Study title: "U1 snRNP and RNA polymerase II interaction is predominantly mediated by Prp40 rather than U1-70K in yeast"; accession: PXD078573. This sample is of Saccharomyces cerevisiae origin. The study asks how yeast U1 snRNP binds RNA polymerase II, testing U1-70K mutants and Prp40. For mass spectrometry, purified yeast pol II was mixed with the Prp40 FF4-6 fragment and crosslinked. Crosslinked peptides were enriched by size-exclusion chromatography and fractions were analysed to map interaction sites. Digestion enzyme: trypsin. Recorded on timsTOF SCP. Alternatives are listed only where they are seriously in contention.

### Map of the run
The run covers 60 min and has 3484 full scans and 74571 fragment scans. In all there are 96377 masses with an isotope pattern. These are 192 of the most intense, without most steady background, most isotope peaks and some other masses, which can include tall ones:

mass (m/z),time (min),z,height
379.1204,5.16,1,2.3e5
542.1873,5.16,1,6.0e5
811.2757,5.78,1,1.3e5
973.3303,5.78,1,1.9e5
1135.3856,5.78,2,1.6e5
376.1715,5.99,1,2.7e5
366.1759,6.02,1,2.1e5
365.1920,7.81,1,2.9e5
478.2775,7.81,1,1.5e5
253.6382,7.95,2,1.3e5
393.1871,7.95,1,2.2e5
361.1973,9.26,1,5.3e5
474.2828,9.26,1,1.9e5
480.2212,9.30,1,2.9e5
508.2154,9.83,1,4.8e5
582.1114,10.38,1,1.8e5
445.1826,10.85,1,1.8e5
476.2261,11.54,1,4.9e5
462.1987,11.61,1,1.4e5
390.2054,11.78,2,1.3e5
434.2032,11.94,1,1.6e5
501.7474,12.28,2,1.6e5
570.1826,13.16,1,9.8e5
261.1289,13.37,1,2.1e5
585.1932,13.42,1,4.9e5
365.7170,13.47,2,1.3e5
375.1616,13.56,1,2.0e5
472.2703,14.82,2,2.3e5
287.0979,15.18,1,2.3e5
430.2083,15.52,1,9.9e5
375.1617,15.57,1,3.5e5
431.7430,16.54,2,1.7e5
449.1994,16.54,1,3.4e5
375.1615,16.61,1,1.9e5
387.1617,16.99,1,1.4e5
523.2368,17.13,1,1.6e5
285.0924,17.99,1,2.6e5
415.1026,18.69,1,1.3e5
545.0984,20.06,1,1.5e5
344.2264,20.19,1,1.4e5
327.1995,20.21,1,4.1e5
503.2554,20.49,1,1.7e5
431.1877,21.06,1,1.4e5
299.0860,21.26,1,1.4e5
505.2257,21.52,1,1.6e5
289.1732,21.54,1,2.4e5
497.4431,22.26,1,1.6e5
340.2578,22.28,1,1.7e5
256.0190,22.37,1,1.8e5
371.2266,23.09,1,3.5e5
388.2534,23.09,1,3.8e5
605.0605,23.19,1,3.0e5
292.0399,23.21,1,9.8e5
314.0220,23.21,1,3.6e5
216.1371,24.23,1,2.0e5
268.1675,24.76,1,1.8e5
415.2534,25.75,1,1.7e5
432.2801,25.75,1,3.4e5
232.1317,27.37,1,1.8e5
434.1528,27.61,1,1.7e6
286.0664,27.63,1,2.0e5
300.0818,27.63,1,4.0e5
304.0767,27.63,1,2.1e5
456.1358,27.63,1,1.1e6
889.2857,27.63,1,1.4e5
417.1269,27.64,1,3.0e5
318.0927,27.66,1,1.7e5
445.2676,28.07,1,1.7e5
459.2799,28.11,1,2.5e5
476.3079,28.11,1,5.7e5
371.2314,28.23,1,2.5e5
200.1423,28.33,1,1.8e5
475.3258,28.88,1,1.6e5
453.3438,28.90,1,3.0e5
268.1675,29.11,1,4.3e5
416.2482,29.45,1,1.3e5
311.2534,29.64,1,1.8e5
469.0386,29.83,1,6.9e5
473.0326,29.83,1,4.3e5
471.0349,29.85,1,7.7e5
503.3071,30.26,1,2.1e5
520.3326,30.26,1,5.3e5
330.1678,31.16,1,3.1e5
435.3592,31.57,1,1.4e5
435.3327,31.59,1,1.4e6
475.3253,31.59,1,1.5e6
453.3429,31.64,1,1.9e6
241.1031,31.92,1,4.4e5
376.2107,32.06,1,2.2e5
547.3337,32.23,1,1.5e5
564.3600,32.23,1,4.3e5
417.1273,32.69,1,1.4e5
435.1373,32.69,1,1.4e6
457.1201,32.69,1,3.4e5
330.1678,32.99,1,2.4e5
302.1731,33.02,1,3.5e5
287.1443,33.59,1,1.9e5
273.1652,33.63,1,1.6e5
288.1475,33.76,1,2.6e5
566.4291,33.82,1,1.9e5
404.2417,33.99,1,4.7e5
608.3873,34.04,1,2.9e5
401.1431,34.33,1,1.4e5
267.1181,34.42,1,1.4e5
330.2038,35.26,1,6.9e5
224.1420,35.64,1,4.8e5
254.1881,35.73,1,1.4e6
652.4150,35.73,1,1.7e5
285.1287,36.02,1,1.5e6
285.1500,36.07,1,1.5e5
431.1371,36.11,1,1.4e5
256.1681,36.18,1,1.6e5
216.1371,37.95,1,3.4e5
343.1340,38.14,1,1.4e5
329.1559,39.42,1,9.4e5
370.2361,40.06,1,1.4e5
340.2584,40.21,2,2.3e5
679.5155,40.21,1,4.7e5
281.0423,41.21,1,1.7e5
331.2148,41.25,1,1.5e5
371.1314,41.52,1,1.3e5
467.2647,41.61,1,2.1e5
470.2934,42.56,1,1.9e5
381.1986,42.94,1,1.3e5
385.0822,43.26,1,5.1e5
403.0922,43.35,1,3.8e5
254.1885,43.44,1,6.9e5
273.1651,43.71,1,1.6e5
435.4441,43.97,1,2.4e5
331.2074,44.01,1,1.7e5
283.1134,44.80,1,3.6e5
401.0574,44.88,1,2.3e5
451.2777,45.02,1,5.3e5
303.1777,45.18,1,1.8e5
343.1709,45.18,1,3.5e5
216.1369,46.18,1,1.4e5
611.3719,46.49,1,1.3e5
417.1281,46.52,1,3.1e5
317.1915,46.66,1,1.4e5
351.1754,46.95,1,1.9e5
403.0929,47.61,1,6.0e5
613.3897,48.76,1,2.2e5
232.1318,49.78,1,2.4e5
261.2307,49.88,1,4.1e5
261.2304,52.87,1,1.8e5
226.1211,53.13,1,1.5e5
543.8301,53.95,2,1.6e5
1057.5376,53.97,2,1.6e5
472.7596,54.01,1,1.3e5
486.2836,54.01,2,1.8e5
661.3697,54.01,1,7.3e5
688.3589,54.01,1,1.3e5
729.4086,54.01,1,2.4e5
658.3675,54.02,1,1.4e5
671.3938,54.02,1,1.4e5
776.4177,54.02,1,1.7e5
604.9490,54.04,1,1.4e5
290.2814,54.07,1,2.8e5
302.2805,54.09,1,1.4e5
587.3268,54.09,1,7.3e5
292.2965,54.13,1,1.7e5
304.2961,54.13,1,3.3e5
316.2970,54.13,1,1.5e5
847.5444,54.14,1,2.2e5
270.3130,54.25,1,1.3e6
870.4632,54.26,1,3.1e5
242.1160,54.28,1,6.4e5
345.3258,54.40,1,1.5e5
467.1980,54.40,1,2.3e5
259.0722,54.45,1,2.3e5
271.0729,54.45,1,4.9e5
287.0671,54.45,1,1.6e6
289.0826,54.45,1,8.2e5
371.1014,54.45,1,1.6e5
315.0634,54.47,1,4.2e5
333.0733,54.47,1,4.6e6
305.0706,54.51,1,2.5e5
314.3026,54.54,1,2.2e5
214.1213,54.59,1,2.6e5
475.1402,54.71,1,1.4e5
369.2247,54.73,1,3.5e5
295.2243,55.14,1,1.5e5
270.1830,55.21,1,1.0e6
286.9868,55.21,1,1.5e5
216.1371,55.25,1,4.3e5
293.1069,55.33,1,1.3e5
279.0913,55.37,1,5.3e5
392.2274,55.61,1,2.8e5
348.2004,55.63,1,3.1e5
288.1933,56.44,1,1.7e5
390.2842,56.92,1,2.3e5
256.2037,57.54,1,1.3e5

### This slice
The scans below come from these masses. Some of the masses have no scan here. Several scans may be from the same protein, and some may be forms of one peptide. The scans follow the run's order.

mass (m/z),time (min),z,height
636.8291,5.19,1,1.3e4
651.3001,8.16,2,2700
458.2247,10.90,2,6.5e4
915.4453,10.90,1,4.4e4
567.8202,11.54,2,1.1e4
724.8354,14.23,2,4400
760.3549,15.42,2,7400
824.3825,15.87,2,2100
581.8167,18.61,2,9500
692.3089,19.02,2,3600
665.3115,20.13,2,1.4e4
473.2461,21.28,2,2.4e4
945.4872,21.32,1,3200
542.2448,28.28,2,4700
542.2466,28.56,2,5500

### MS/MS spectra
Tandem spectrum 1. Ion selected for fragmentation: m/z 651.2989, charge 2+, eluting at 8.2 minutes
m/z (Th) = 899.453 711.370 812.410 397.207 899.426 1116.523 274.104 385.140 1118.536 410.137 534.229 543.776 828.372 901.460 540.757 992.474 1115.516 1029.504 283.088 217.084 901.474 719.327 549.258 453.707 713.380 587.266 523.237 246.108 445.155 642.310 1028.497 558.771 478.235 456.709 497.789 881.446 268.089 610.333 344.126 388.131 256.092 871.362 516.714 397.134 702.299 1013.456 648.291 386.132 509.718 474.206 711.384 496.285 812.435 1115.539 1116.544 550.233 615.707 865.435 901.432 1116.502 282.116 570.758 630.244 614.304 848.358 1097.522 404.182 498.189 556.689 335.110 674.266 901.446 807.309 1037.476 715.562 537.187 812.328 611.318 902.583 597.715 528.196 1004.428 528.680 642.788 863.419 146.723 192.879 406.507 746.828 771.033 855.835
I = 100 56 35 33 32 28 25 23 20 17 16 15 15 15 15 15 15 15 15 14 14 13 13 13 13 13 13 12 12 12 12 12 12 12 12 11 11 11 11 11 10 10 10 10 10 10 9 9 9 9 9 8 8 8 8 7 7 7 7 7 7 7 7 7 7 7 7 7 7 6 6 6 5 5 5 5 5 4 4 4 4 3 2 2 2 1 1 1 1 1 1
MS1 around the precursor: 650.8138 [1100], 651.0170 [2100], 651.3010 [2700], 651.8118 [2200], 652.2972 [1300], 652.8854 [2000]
Fragment annotation: 397.207 is y3 +YSK; 496.285 is y4 +V; 711.370 is y6 +TN; 812.410 is y7 +T; 899.453 is y8 +S; 1028.497 is y9 +E; 1115.516 is y10 +S; 274.104 is b3 +GES; 881.446 is y8-H2O; 1097.522 is y10-H2O; 549.258 is y10-H2O²⁺; 256.092 is b3-H2O; 385.140 is b4-H2O; 674.266 is b7-H2O; 246.108 is a3; 642.788 is prec-NH3²⁺; 404.182 is internal-STTN; 1029.504 is y9 13C
Rank 1: GESESTTNVYSK (99%)

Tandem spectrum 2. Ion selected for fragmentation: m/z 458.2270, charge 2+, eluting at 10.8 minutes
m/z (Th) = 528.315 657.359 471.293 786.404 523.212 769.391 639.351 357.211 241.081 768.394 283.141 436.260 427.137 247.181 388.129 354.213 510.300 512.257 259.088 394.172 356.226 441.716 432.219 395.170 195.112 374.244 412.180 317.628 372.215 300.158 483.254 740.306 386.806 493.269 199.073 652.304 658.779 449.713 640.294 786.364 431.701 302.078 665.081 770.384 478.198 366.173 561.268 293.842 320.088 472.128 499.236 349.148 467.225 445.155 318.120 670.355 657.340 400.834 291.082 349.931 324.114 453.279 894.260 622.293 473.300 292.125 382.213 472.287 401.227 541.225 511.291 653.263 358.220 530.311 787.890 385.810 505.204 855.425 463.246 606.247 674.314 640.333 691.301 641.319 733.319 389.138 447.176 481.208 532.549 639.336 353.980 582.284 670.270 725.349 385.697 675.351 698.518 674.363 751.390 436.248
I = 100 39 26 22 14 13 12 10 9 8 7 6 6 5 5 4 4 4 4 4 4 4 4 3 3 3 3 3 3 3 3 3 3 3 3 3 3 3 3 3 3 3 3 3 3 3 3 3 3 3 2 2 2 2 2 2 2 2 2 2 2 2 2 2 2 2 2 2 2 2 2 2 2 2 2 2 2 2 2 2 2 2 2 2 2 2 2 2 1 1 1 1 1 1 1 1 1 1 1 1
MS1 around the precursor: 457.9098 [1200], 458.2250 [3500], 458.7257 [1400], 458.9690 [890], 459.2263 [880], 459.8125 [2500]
Fragment annotation: 374.244 is y3 +QVK; 471.293 is y4 +P; 528.315 is y5 +G; 657.359 is y6 +E; 786.404 is y7 +E; 259.088 is b2 +(+42.01)-SE; 388.129 is b3 +E; 445.155 is b4 +G; 670.270 is b6 +PQ; 357.211 is y3-NH3; 453.279 is y4-H2O; 511.291 is y5-NH3; 639.351 is y6-H2O; 640.333 is y6-NH3; 768.394 is y7-H2O; 241.081 is b2-H2O; 449.713 is prec-NH3²⁺; 283.141 is internal-GPQ; 412.180 is internal-EGPQ
Rank 1: (+42.01)-SEEGPQVK (99%)

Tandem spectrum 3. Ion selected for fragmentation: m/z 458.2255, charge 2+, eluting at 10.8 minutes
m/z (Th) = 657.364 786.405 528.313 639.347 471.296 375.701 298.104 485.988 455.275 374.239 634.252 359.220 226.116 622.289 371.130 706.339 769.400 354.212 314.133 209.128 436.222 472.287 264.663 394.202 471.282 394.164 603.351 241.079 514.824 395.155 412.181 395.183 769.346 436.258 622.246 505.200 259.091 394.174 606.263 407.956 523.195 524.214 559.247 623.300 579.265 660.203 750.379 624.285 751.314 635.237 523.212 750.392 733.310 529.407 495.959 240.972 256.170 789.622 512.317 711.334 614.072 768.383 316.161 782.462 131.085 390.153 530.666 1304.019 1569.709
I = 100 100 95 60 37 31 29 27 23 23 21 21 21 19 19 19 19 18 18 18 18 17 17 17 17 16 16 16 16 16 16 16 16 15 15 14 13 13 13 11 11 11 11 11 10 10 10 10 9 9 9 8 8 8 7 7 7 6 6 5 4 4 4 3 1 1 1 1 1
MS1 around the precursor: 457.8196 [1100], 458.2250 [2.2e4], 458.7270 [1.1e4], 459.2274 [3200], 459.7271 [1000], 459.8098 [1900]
The same precursor as scan 2 and at about the same time. Recurring here: scan 2's b2, y3, y4, y5, y6 and y7.
Fragment annotation: 374.239 is y3 +QVK; 471.296 is y4 +P; 528.313 is y5 +G; 264.663 is y5²⁺; 657.364 is y6 +E; 786.405 is y7 +E; 259.091 is b2 +(+42.01)-SE; 769.346 is b7; 639.347 is y6-H2O; 768.383 is y7-H2O; 241.079 is b2-H2O; 751.314 is b7-H2O
Rank 1: (+42.01)-SEEGPQVK (99%)

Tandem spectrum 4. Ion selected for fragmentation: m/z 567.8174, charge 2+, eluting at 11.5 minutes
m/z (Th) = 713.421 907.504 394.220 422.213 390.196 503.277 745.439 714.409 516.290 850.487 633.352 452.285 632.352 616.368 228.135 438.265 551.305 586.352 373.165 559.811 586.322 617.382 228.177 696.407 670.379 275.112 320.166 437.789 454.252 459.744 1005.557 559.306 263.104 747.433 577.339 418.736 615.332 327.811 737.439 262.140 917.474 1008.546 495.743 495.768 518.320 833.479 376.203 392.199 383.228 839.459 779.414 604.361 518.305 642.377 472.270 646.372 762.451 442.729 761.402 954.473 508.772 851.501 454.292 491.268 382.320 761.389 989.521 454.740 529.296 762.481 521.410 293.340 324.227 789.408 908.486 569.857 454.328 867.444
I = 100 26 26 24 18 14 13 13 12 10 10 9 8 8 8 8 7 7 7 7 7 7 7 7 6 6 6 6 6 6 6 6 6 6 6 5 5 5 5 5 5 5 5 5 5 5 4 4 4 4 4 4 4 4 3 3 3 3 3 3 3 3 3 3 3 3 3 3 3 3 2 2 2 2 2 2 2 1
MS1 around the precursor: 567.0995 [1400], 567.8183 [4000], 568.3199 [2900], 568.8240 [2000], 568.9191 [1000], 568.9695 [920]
Fragment annotation: 262.140 is y2 +DK; 390.196 is y3 +Q; 503.277 is y4 +I; 616.368 is y5 +I; 713.421 is y6 +P; 850.487 is y7 +H; 907.504 is y8 +G; 454.252 is y8²⁺; 228.135 is b2 +NI; 422.213 is b4 +GH; 632.352 is b6 +PI; 745.439 is b7 +I; 373.165 is y3-NH3; 696.407 is y6-NH3; 615.332 is b6-NH3; 394.220 is a4; 604.361 is a6; 559.306 is prec-NH3²⁺; 324.227 is internal-PII; 452.285 is internal-PIIQ; 559.811 is prec-NH3²⁺ 13C
Rank 1: NIGHPIIQDK (99%)

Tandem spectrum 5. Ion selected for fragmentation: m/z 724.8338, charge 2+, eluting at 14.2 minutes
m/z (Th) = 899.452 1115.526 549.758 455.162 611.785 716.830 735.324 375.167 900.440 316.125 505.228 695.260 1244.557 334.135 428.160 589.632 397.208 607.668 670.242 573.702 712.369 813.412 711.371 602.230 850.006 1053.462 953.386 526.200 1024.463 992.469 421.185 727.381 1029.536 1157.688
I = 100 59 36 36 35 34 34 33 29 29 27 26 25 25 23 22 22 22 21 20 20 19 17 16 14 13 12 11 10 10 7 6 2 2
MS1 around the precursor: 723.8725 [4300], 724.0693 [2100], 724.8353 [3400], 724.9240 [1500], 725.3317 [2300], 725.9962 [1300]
Relative to scan 1, this peptide measures about 147.07 Da heavier. Recurring here: scan 1's y3, y6, y8 and y10.
Fragment annotation: 397.208 is y3 +YSK; 711.371 is y6 +TNV; 899.452 is y8 +ST; 1115.526 is y10 +SE; 1244.557 is y11 +E; 334.135 is b3 +FGE; 953.386 is b9; 549.758 is y10-NH3²⁺; 316.125 is b3-H2O
Rank 1: FGESESTTNVYSK (99%)

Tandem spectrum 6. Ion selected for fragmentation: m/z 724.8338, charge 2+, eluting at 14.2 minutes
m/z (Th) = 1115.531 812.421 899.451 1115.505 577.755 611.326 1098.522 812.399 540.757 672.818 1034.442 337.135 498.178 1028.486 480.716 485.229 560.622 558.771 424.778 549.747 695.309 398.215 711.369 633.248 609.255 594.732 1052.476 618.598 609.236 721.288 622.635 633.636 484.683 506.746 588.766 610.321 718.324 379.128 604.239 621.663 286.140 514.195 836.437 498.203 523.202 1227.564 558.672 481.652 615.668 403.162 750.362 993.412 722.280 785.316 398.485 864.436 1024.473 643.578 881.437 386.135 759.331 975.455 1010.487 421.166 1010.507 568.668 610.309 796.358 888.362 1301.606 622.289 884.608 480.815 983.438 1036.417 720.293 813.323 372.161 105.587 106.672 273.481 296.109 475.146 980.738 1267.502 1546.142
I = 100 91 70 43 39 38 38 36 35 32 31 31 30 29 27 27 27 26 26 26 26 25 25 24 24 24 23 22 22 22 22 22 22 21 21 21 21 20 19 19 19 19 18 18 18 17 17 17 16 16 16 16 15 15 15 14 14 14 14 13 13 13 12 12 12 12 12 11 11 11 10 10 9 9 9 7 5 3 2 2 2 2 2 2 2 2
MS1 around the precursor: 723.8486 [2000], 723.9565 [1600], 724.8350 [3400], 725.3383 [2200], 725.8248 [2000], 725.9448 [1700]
The same precursor as scan 5 and at about the same time. Shared peaks include scan 5's y6, y8 and y10.
Fragment annotation: 610.321 is y5; 711.369 is y6 +T; 812.421 is y7 +T; 899.451 is y8 +S; 1028.486 is y9 +E; 1115.531 is y10 +S; 1301.606 is y12 +GE; 421.166 is b4; 881.437 is y8-H2O; 1010.487 is y9-H2O; 549.747 is y10-NH3²⁺; 403.162 is b4-H2O; 720.293 is b7-H2O; 1034.442 is b10-H2O
Rank 1: FGESESTTNVYSK (99%)

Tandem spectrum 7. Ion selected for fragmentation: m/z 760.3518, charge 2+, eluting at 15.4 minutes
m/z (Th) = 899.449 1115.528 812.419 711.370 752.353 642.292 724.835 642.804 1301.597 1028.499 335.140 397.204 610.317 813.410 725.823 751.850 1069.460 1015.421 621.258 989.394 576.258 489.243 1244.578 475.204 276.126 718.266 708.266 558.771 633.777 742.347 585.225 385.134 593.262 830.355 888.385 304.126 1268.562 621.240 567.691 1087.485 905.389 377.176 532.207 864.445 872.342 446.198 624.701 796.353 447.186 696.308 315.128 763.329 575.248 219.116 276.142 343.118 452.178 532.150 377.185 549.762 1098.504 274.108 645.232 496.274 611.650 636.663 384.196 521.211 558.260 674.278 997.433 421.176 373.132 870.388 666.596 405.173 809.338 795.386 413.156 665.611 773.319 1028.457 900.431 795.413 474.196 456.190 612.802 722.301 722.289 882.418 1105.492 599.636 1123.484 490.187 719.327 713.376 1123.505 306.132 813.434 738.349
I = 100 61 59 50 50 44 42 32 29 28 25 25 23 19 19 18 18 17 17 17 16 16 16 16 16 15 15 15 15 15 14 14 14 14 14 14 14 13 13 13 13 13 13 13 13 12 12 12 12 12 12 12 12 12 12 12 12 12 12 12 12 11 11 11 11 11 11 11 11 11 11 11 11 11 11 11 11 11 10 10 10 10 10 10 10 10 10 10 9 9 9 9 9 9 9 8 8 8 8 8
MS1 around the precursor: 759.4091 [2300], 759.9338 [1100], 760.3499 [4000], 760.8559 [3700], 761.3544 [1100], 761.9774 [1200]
Against scan 5, this peptide measures about 71.04 Da heavier. The peaks in common include scan 5's y3, y6, y8, y10 and y11. Shifted by that mass: scan 5's b3 to 405.173 (b4 here).
Fragment annotation: 397.204 is y3 +YSK; 496.274 is y4 +V; 610.317 is y5 +N; 711.370 is y6 +T; 812.419 is y7 +T; 899.449 is y8 +S; 1028.499 is y9 +E; 1115.528 is y10 +S; 558.260 is y10²⁺; 1244.578 is y11 +E; 1301.597 is y12 +G; 724.835 is y13²⁺ +F; 219.116 is b2 +AF; 405.173 is b4 +GE; 621.258 is b6 +SE; 809.338 is b8 +ST; 1123.484 is b11 +TNV; 795.386 is y7-NH3; 882.418 is y8-NH3; 1098.504 is y10-NH3; 549.762 is y10-NH3²⁺; 642.292 is y12-H2O²⁺; 474.196 is b5-H2O; 1105.492 is b11-H2O; 1268.562 is b12-H2O; 377.185 is a4; 593.262 is a6; 751.850 is prec-NH3²⁺; 421.176 is internal-FGES
Rank 1: AFGESESTTNVYSK (99%)

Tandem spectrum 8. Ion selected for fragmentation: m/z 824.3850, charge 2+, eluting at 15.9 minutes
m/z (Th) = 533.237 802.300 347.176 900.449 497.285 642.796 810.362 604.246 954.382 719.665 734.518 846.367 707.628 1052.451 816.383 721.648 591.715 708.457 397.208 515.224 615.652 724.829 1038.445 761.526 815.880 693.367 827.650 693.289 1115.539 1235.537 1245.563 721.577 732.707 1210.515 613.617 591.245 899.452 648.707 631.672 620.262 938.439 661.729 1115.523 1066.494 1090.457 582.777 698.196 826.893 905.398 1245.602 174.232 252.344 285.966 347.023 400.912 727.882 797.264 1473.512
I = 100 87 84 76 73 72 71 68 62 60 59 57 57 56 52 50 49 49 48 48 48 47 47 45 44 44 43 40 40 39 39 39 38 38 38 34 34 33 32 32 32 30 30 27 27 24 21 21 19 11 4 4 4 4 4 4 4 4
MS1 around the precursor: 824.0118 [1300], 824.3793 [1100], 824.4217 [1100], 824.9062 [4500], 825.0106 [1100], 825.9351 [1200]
Against scan 7, this peptide measures about 128.07 Da heavier. Recurring here: that scan's y3, y8, y10 and y13²⁺. Moved by the same mass: that scan's b2 to 347.176 (b3 here), b4 to 533.237 (b5 here).
Fragment annotation: 397.208 is y3 +YSK; 899.452 is y8; 1115.523 is y10 +SE; 724.829 is y13²⁺ +FGE; 347.176 is b3 +QAF; 533.237 is b5 +GE; 620.262 is b6 +S; 1038.445 is b10; 693.367 is y6-H2O; 642.796 is y12-NH3²⁺; 515.224 is b5-H2O; 815.880 is prec-NH3²⁺; 816.383 is prec-NH3²⁺ 13C
Rank 1: QAFGESESTTNVYSK (98%)

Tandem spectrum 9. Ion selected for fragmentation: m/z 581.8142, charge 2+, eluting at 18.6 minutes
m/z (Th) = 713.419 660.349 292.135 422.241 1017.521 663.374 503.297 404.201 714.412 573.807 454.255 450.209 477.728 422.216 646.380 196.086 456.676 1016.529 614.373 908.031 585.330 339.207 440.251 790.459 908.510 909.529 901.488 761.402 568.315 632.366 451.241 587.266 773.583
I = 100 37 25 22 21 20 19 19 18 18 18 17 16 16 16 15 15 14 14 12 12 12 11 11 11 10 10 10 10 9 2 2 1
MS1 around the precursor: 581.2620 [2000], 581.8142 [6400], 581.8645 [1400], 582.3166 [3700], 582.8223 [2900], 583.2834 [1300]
Against scan 4, the neutral mass is about 27.99 Da heavier. Shared peaks include scan 4's y6 and y8²⁺. Shifted by that mass: scan 4's b4 to 450.209, b6 to 660.349.
Fragment annotation: 713.419 is y6; 454.255 is y8²⁺ +GH; 450.209 is b4; 660.349 is b6 +PI; 901.488 is b8 +IQ; 451.241 is b8²⁺; 1016.529 is b9 +D; 422.216 is a4
Rank 1: (+27.99)-NIGHPIIQDK (80%)

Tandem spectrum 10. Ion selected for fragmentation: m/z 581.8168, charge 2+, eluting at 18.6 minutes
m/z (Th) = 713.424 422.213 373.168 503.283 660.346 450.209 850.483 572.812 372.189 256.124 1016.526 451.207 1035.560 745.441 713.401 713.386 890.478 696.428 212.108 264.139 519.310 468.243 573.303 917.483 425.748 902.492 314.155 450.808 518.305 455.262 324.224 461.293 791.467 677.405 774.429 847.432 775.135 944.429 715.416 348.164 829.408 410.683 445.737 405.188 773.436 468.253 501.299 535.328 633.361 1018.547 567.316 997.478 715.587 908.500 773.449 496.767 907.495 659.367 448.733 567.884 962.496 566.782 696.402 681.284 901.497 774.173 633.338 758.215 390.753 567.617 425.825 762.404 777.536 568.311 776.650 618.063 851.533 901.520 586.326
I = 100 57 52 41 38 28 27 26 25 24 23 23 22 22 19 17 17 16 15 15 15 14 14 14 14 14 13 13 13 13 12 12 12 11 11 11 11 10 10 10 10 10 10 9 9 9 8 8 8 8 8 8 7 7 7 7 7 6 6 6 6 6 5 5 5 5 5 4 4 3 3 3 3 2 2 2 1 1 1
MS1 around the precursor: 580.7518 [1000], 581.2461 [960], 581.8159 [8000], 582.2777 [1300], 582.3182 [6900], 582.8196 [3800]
Compared with scan 4, the neutral mass is about 28.00 Da heavier. Recurring here: that scan's y4, y6, y7 and y8. Shifted by that mass: scan 4's b4 to 450.209, b6 to 660.346, b7 to 773.436.
Fragment annotation: 503.283 is y4; 713.424 is y6 +PI; 850.483 is y7 +H; 425.748 is y7²⁺; 907.495 is y8 +G; 450.209 is b4; 660.346 is b6 +PI; 773.436 is b7 +I; 901.497 is b8 +Q; 1016.526 is b9 +D; 372.189 is y3-H2O; 373.168 is y3-NH3; 696.402 is y6-NH3; 890.478 is y8-NH3; 445.737 is y8-NH3²⁺; 745.441 is a7; 572.812 is prec-H2O²⁺; 573.303 is prec-NH3²⁺; 461.293 is internal-HPII; 567.316 is internal-PIIQD; 908.500 is y8 13C
Rank 1: (+27.99)-NIGHPIIQDK (80%)

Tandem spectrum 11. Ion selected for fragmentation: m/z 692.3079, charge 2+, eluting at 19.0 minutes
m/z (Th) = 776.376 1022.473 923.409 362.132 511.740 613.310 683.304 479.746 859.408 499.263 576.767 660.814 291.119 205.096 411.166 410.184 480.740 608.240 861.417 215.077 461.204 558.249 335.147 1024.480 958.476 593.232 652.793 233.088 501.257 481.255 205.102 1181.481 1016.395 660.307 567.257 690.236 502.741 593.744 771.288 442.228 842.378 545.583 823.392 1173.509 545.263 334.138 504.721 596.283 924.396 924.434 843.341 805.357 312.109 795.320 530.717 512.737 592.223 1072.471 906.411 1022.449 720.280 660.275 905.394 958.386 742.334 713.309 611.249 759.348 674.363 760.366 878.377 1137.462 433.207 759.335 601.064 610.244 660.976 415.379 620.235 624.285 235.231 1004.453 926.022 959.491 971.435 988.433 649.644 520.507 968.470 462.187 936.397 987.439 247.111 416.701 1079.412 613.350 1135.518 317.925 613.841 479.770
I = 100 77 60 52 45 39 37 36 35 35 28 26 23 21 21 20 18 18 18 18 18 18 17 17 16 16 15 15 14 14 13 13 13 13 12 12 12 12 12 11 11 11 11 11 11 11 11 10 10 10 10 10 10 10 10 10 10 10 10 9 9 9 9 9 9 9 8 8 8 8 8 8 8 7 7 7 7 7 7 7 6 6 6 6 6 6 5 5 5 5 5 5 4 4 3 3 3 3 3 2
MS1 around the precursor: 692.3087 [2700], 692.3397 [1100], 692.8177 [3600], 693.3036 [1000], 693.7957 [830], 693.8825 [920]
Fragment annotation: 499.263 is y5; 613.310 is y6 +N; 776.376 is y7 +Y; 923.409 is y8 +M(+15.99); 1022.473 is y9 +V; 511.740 is y9²⁺; 233.088 is b2 +(+27.99)-GF; 362.132 is b3 +E; 461.204 is b4 +V; 608.240 is b5 +M(+15.99); 771.288 is b6 +Y; 1079.412 is b9 +NGH; 481.255 is y5-H2O; 596.283 is y6-NH3; 759.348 is y7-NH3; 859.408 is y8-CH4SO; 905.394 is y8-H2O; 958.476 is y9-CH4SO; 1004.453 is y9-H2O; 502.741 is y9-H2O²⁺; 567.257 is y10-H2O²⁺; 215.077 is b2-H2O; 610.244 is b11-H2O²⁺; 205.096 is a2; 334.138 is a3; 433.207 is a4; 660.307 is prec-CH4SO²⁺; 683.304 is prec-H2O²⁺; 247.111 is internal-VM(+15.99)
Rank 1: (+27.99)-GFEVM(+15.99)YNGHTGK (85%)

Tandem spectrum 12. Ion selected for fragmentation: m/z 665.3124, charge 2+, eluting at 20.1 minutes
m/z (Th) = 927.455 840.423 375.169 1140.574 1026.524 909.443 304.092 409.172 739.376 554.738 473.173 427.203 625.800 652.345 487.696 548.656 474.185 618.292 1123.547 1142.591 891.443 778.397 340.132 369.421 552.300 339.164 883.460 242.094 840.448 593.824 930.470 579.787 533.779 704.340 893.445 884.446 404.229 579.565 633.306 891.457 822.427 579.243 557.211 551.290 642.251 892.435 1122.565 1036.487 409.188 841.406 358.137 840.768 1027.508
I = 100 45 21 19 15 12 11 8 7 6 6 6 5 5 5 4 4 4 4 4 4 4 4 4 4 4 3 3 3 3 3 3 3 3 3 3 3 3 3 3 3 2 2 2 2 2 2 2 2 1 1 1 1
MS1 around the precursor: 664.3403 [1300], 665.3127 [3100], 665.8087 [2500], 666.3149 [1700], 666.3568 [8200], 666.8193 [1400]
Fragment annotation: 404.229 is y3 +QTR; 551.290 is y4 +F; 652.345 is y5 +T; 739.376 is y6 +S; 840.423 is y7 +T; 927.455 is y8 +S; 1026.524 is y9 +V; 1140.574 is y10 +N; 304.092 is b2 +(+42.01)-M(+15.99)N; 909.443 is y8-H2O; 1122.565 is y10-H2O; 1123.547 is y10-NH3; 473.173 is b4-NH3; 375.169 is a3; 633.306 is prec-CH4SO²⁺
Rank 1: (+42.01)-M(+15.99)NVSTSTFQTR (99%)

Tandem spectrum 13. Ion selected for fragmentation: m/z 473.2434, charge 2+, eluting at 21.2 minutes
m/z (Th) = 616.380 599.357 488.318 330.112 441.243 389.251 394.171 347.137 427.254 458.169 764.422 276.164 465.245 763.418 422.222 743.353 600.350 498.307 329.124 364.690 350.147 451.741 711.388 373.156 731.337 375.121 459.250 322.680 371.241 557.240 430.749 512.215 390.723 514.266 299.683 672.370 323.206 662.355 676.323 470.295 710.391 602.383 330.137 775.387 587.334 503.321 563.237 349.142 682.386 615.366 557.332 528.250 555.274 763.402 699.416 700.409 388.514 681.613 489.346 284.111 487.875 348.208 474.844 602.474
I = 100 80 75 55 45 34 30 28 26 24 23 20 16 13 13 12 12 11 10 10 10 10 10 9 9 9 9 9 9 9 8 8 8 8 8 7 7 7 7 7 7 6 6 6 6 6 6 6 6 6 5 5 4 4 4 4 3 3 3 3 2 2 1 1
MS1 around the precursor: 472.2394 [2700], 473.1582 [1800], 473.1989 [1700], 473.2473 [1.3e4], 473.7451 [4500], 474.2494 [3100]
Fragment annotation: 276.164 is y2 +TR; 389.251 is y3 +L; 488.318 is y4 +V; 616.380 is y5 +Q; 763.418 is y6 +M(+15.99); 330.112 is b3 +(+27.99)-GPM(+15.99); 458.169 is b4 +Q; 557.240 is b5 +V; 371.241 is y3-H2O; 599.357 is y5-NH3; 299.683 is y5-H2O²⁺; 699.416 is y6-CH4SO; 422.222 is y7-NH3²⁺; 394.171 is b4-CH4SO; 441.243 is prec-CH4SO²⁺; 373.156 is internal-PM(+15.99)Q
Rank 1: (+27.99)-GPM(+15.99)QVLTR (90%)

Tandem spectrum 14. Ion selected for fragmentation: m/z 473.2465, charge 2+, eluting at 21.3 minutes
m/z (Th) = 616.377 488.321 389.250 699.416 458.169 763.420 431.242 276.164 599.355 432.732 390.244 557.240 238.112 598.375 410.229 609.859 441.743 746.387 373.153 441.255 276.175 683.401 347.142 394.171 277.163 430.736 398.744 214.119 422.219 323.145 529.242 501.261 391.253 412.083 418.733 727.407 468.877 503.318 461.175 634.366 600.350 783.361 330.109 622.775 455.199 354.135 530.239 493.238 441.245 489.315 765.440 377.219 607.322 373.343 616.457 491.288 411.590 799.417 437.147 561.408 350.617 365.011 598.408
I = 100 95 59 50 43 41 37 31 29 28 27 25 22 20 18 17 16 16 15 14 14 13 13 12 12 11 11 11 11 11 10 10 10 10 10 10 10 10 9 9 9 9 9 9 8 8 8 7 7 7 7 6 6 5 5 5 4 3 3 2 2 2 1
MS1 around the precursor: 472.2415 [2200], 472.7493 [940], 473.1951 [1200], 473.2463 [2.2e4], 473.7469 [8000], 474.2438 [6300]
Same precursor as scan 13 and at about the same time. The peaks in common include that scan's b3, b4, b5, y2, y3, y4, y5 and y6.
Fragment annotation: 276.164 is y2 +TR; 389.250 is y3 +L; 488.321 is y4 +V; 616.377 is y5 +Q; 763.420 is y6 +M(+15.99); 430.736 is y7²⁺ +P; 330.109 is b3 +(+27.99)-GPM(+15.99); 458.169 is b4 +Q; 557.240 is b5 +V; 598.375 is y5-H2O; 599.355 is y5-NH3; 699.416 is y6-CH4SO; 746.387 is y6-NH3; 422.219 is y7-NH3²⁺; 394.171 is b4-CH4SO; 493.238 is b5-CH4SO; 529.242 is a5; 441.245 is prec-CH4SO²⁺; 373.153 is internal-PM(+15.99)Q
Rank 1: (+27.99)-GPM(+15.99)QVLTR (90%)

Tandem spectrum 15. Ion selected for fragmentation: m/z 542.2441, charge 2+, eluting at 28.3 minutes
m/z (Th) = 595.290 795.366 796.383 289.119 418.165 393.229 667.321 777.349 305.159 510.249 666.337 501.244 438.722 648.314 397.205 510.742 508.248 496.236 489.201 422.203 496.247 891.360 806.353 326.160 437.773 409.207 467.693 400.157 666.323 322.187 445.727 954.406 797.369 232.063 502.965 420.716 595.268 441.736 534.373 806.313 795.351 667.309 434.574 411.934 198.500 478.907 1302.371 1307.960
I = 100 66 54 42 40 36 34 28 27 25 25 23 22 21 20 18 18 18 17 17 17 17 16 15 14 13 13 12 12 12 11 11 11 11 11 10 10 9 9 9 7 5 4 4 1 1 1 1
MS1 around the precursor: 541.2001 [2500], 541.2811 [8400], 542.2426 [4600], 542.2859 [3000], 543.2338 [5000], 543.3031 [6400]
Fragment annotation: 322.187 is y2 +FR; 393.229 is y3 +A; 508.248 is y4 +D; 595.290 is y5 +S; 666.323 is y6 +A; 795.366 is y7 +E; 289.119 is b2 +(+27.99)-LM(+15.99); 418.165 is b3 +E; 489.201 is b4 +A; 305.159 is y2-NH3; 648.314 is y6-H2O; 777.349 is y7-H2O; 400.157 is b3-H2O; 891.360 is b8-H2O
Rank 1: (+27.99)-LM(+15.99)EASDAFR (90%)

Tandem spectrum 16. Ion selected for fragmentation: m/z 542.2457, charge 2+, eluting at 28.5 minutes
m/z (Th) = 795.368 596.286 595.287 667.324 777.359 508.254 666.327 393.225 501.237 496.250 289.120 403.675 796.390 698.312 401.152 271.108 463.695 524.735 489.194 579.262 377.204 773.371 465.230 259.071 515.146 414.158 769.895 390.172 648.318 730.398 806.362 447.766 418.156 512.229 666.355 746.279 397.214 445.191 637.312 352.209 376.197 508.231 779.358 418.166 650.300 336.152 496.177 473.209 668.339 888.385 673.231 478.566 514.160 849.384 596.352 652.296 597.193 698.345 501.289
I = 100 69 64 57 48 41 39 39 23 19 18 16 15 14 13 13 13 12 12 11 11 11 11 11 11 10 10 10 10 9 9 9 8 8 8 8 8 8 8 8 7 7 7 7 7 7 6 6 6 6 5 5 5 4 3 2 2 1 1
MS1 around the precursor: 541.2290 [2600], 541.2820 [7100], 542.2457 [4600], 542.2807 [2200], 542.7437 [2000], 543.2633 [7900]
The same precursor as scan 15 and at about the same time. The peaks in common include scan 15's b2, b3, b4, y3, y4, y5, y6 and y7.
Fragment annotation: 393.225 is y3 +AFR; 508.254 is y4 +D; 595.287 is y5 +S; 666.327 is y6 +A; 795.368 is y7 +E; 289.120 is b2 +(+27.99)-LM(+15.99); 418.166 is b3 +E; 489.194 is b4 +A; 376.197 is y3-NH3; 648.318 is y6-H2O; 777.359 is y7-H2O; 271.108 is b2-H2O; 390.172 is a3
Rank 1: (+27.99)-LM(+15.99)EASDAFR (90%)

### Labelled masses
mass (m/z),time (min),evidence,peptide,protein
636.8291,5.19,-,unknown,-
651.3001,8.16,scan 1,GESESTTNVYSK,RPB3
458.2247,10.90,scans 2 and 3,(+42.01)-SEEGPQVK,RPB3
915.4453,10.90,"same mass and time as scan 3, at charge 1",(+42.01)-SEEGPQVK,RPB3
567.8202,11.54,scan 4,NIGHPIIQDK,RPB3
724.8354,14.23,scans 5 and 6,FGESESTTNVYSK,RPB3
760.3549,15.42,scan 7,AFGESESTTNVYSK,RPB3
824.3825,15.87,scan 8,QAFGESESTTNVYSK,RPB3
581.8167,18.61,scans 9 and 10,(+27.99)-NIGHPIIQDK (uncertain),"RPB3, if the peptide is right"
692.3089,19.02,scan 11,(+27.99)-GFEVM(+15.99)YNGHTGK,RPB2
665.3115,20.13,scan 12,(+42.01)-M(+15.99)NVSTSTFQTR,RPB4
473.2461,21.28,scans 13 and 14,(+27.99)-GPM(+15.99)QVLTR,RPB2
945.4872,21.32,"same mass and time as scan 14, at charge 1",(+27.99)-GPM(+15.99)QVLTR,RPB2
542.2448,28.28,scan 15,(+27.99)-LM(+15.99)EASDAFR,RPB2
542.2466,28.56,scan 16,(+27.99)-LM(+15.99)EASDAFR,RPB2

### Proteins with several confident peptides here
- Scans 1, 2, 3, 4, 5, 6, 7 and 8: 6 peptides of DNA-directed RNA polymerase II subunit RPB3 (RPB3, P16370). These scans cover residues 2-9, 102-116 and 128-137 of its 318 residues. Scans 9 and 10 may belong here too.
- Scans 11, 13, 14, 15 and 16: 3 peptides of DNA-directed RNA polymerase II subunit RPB2 (RPB2, P08518). These scans cover residues 1068-1079, 1109-1116 and 1151-1159 of its 1224 residues.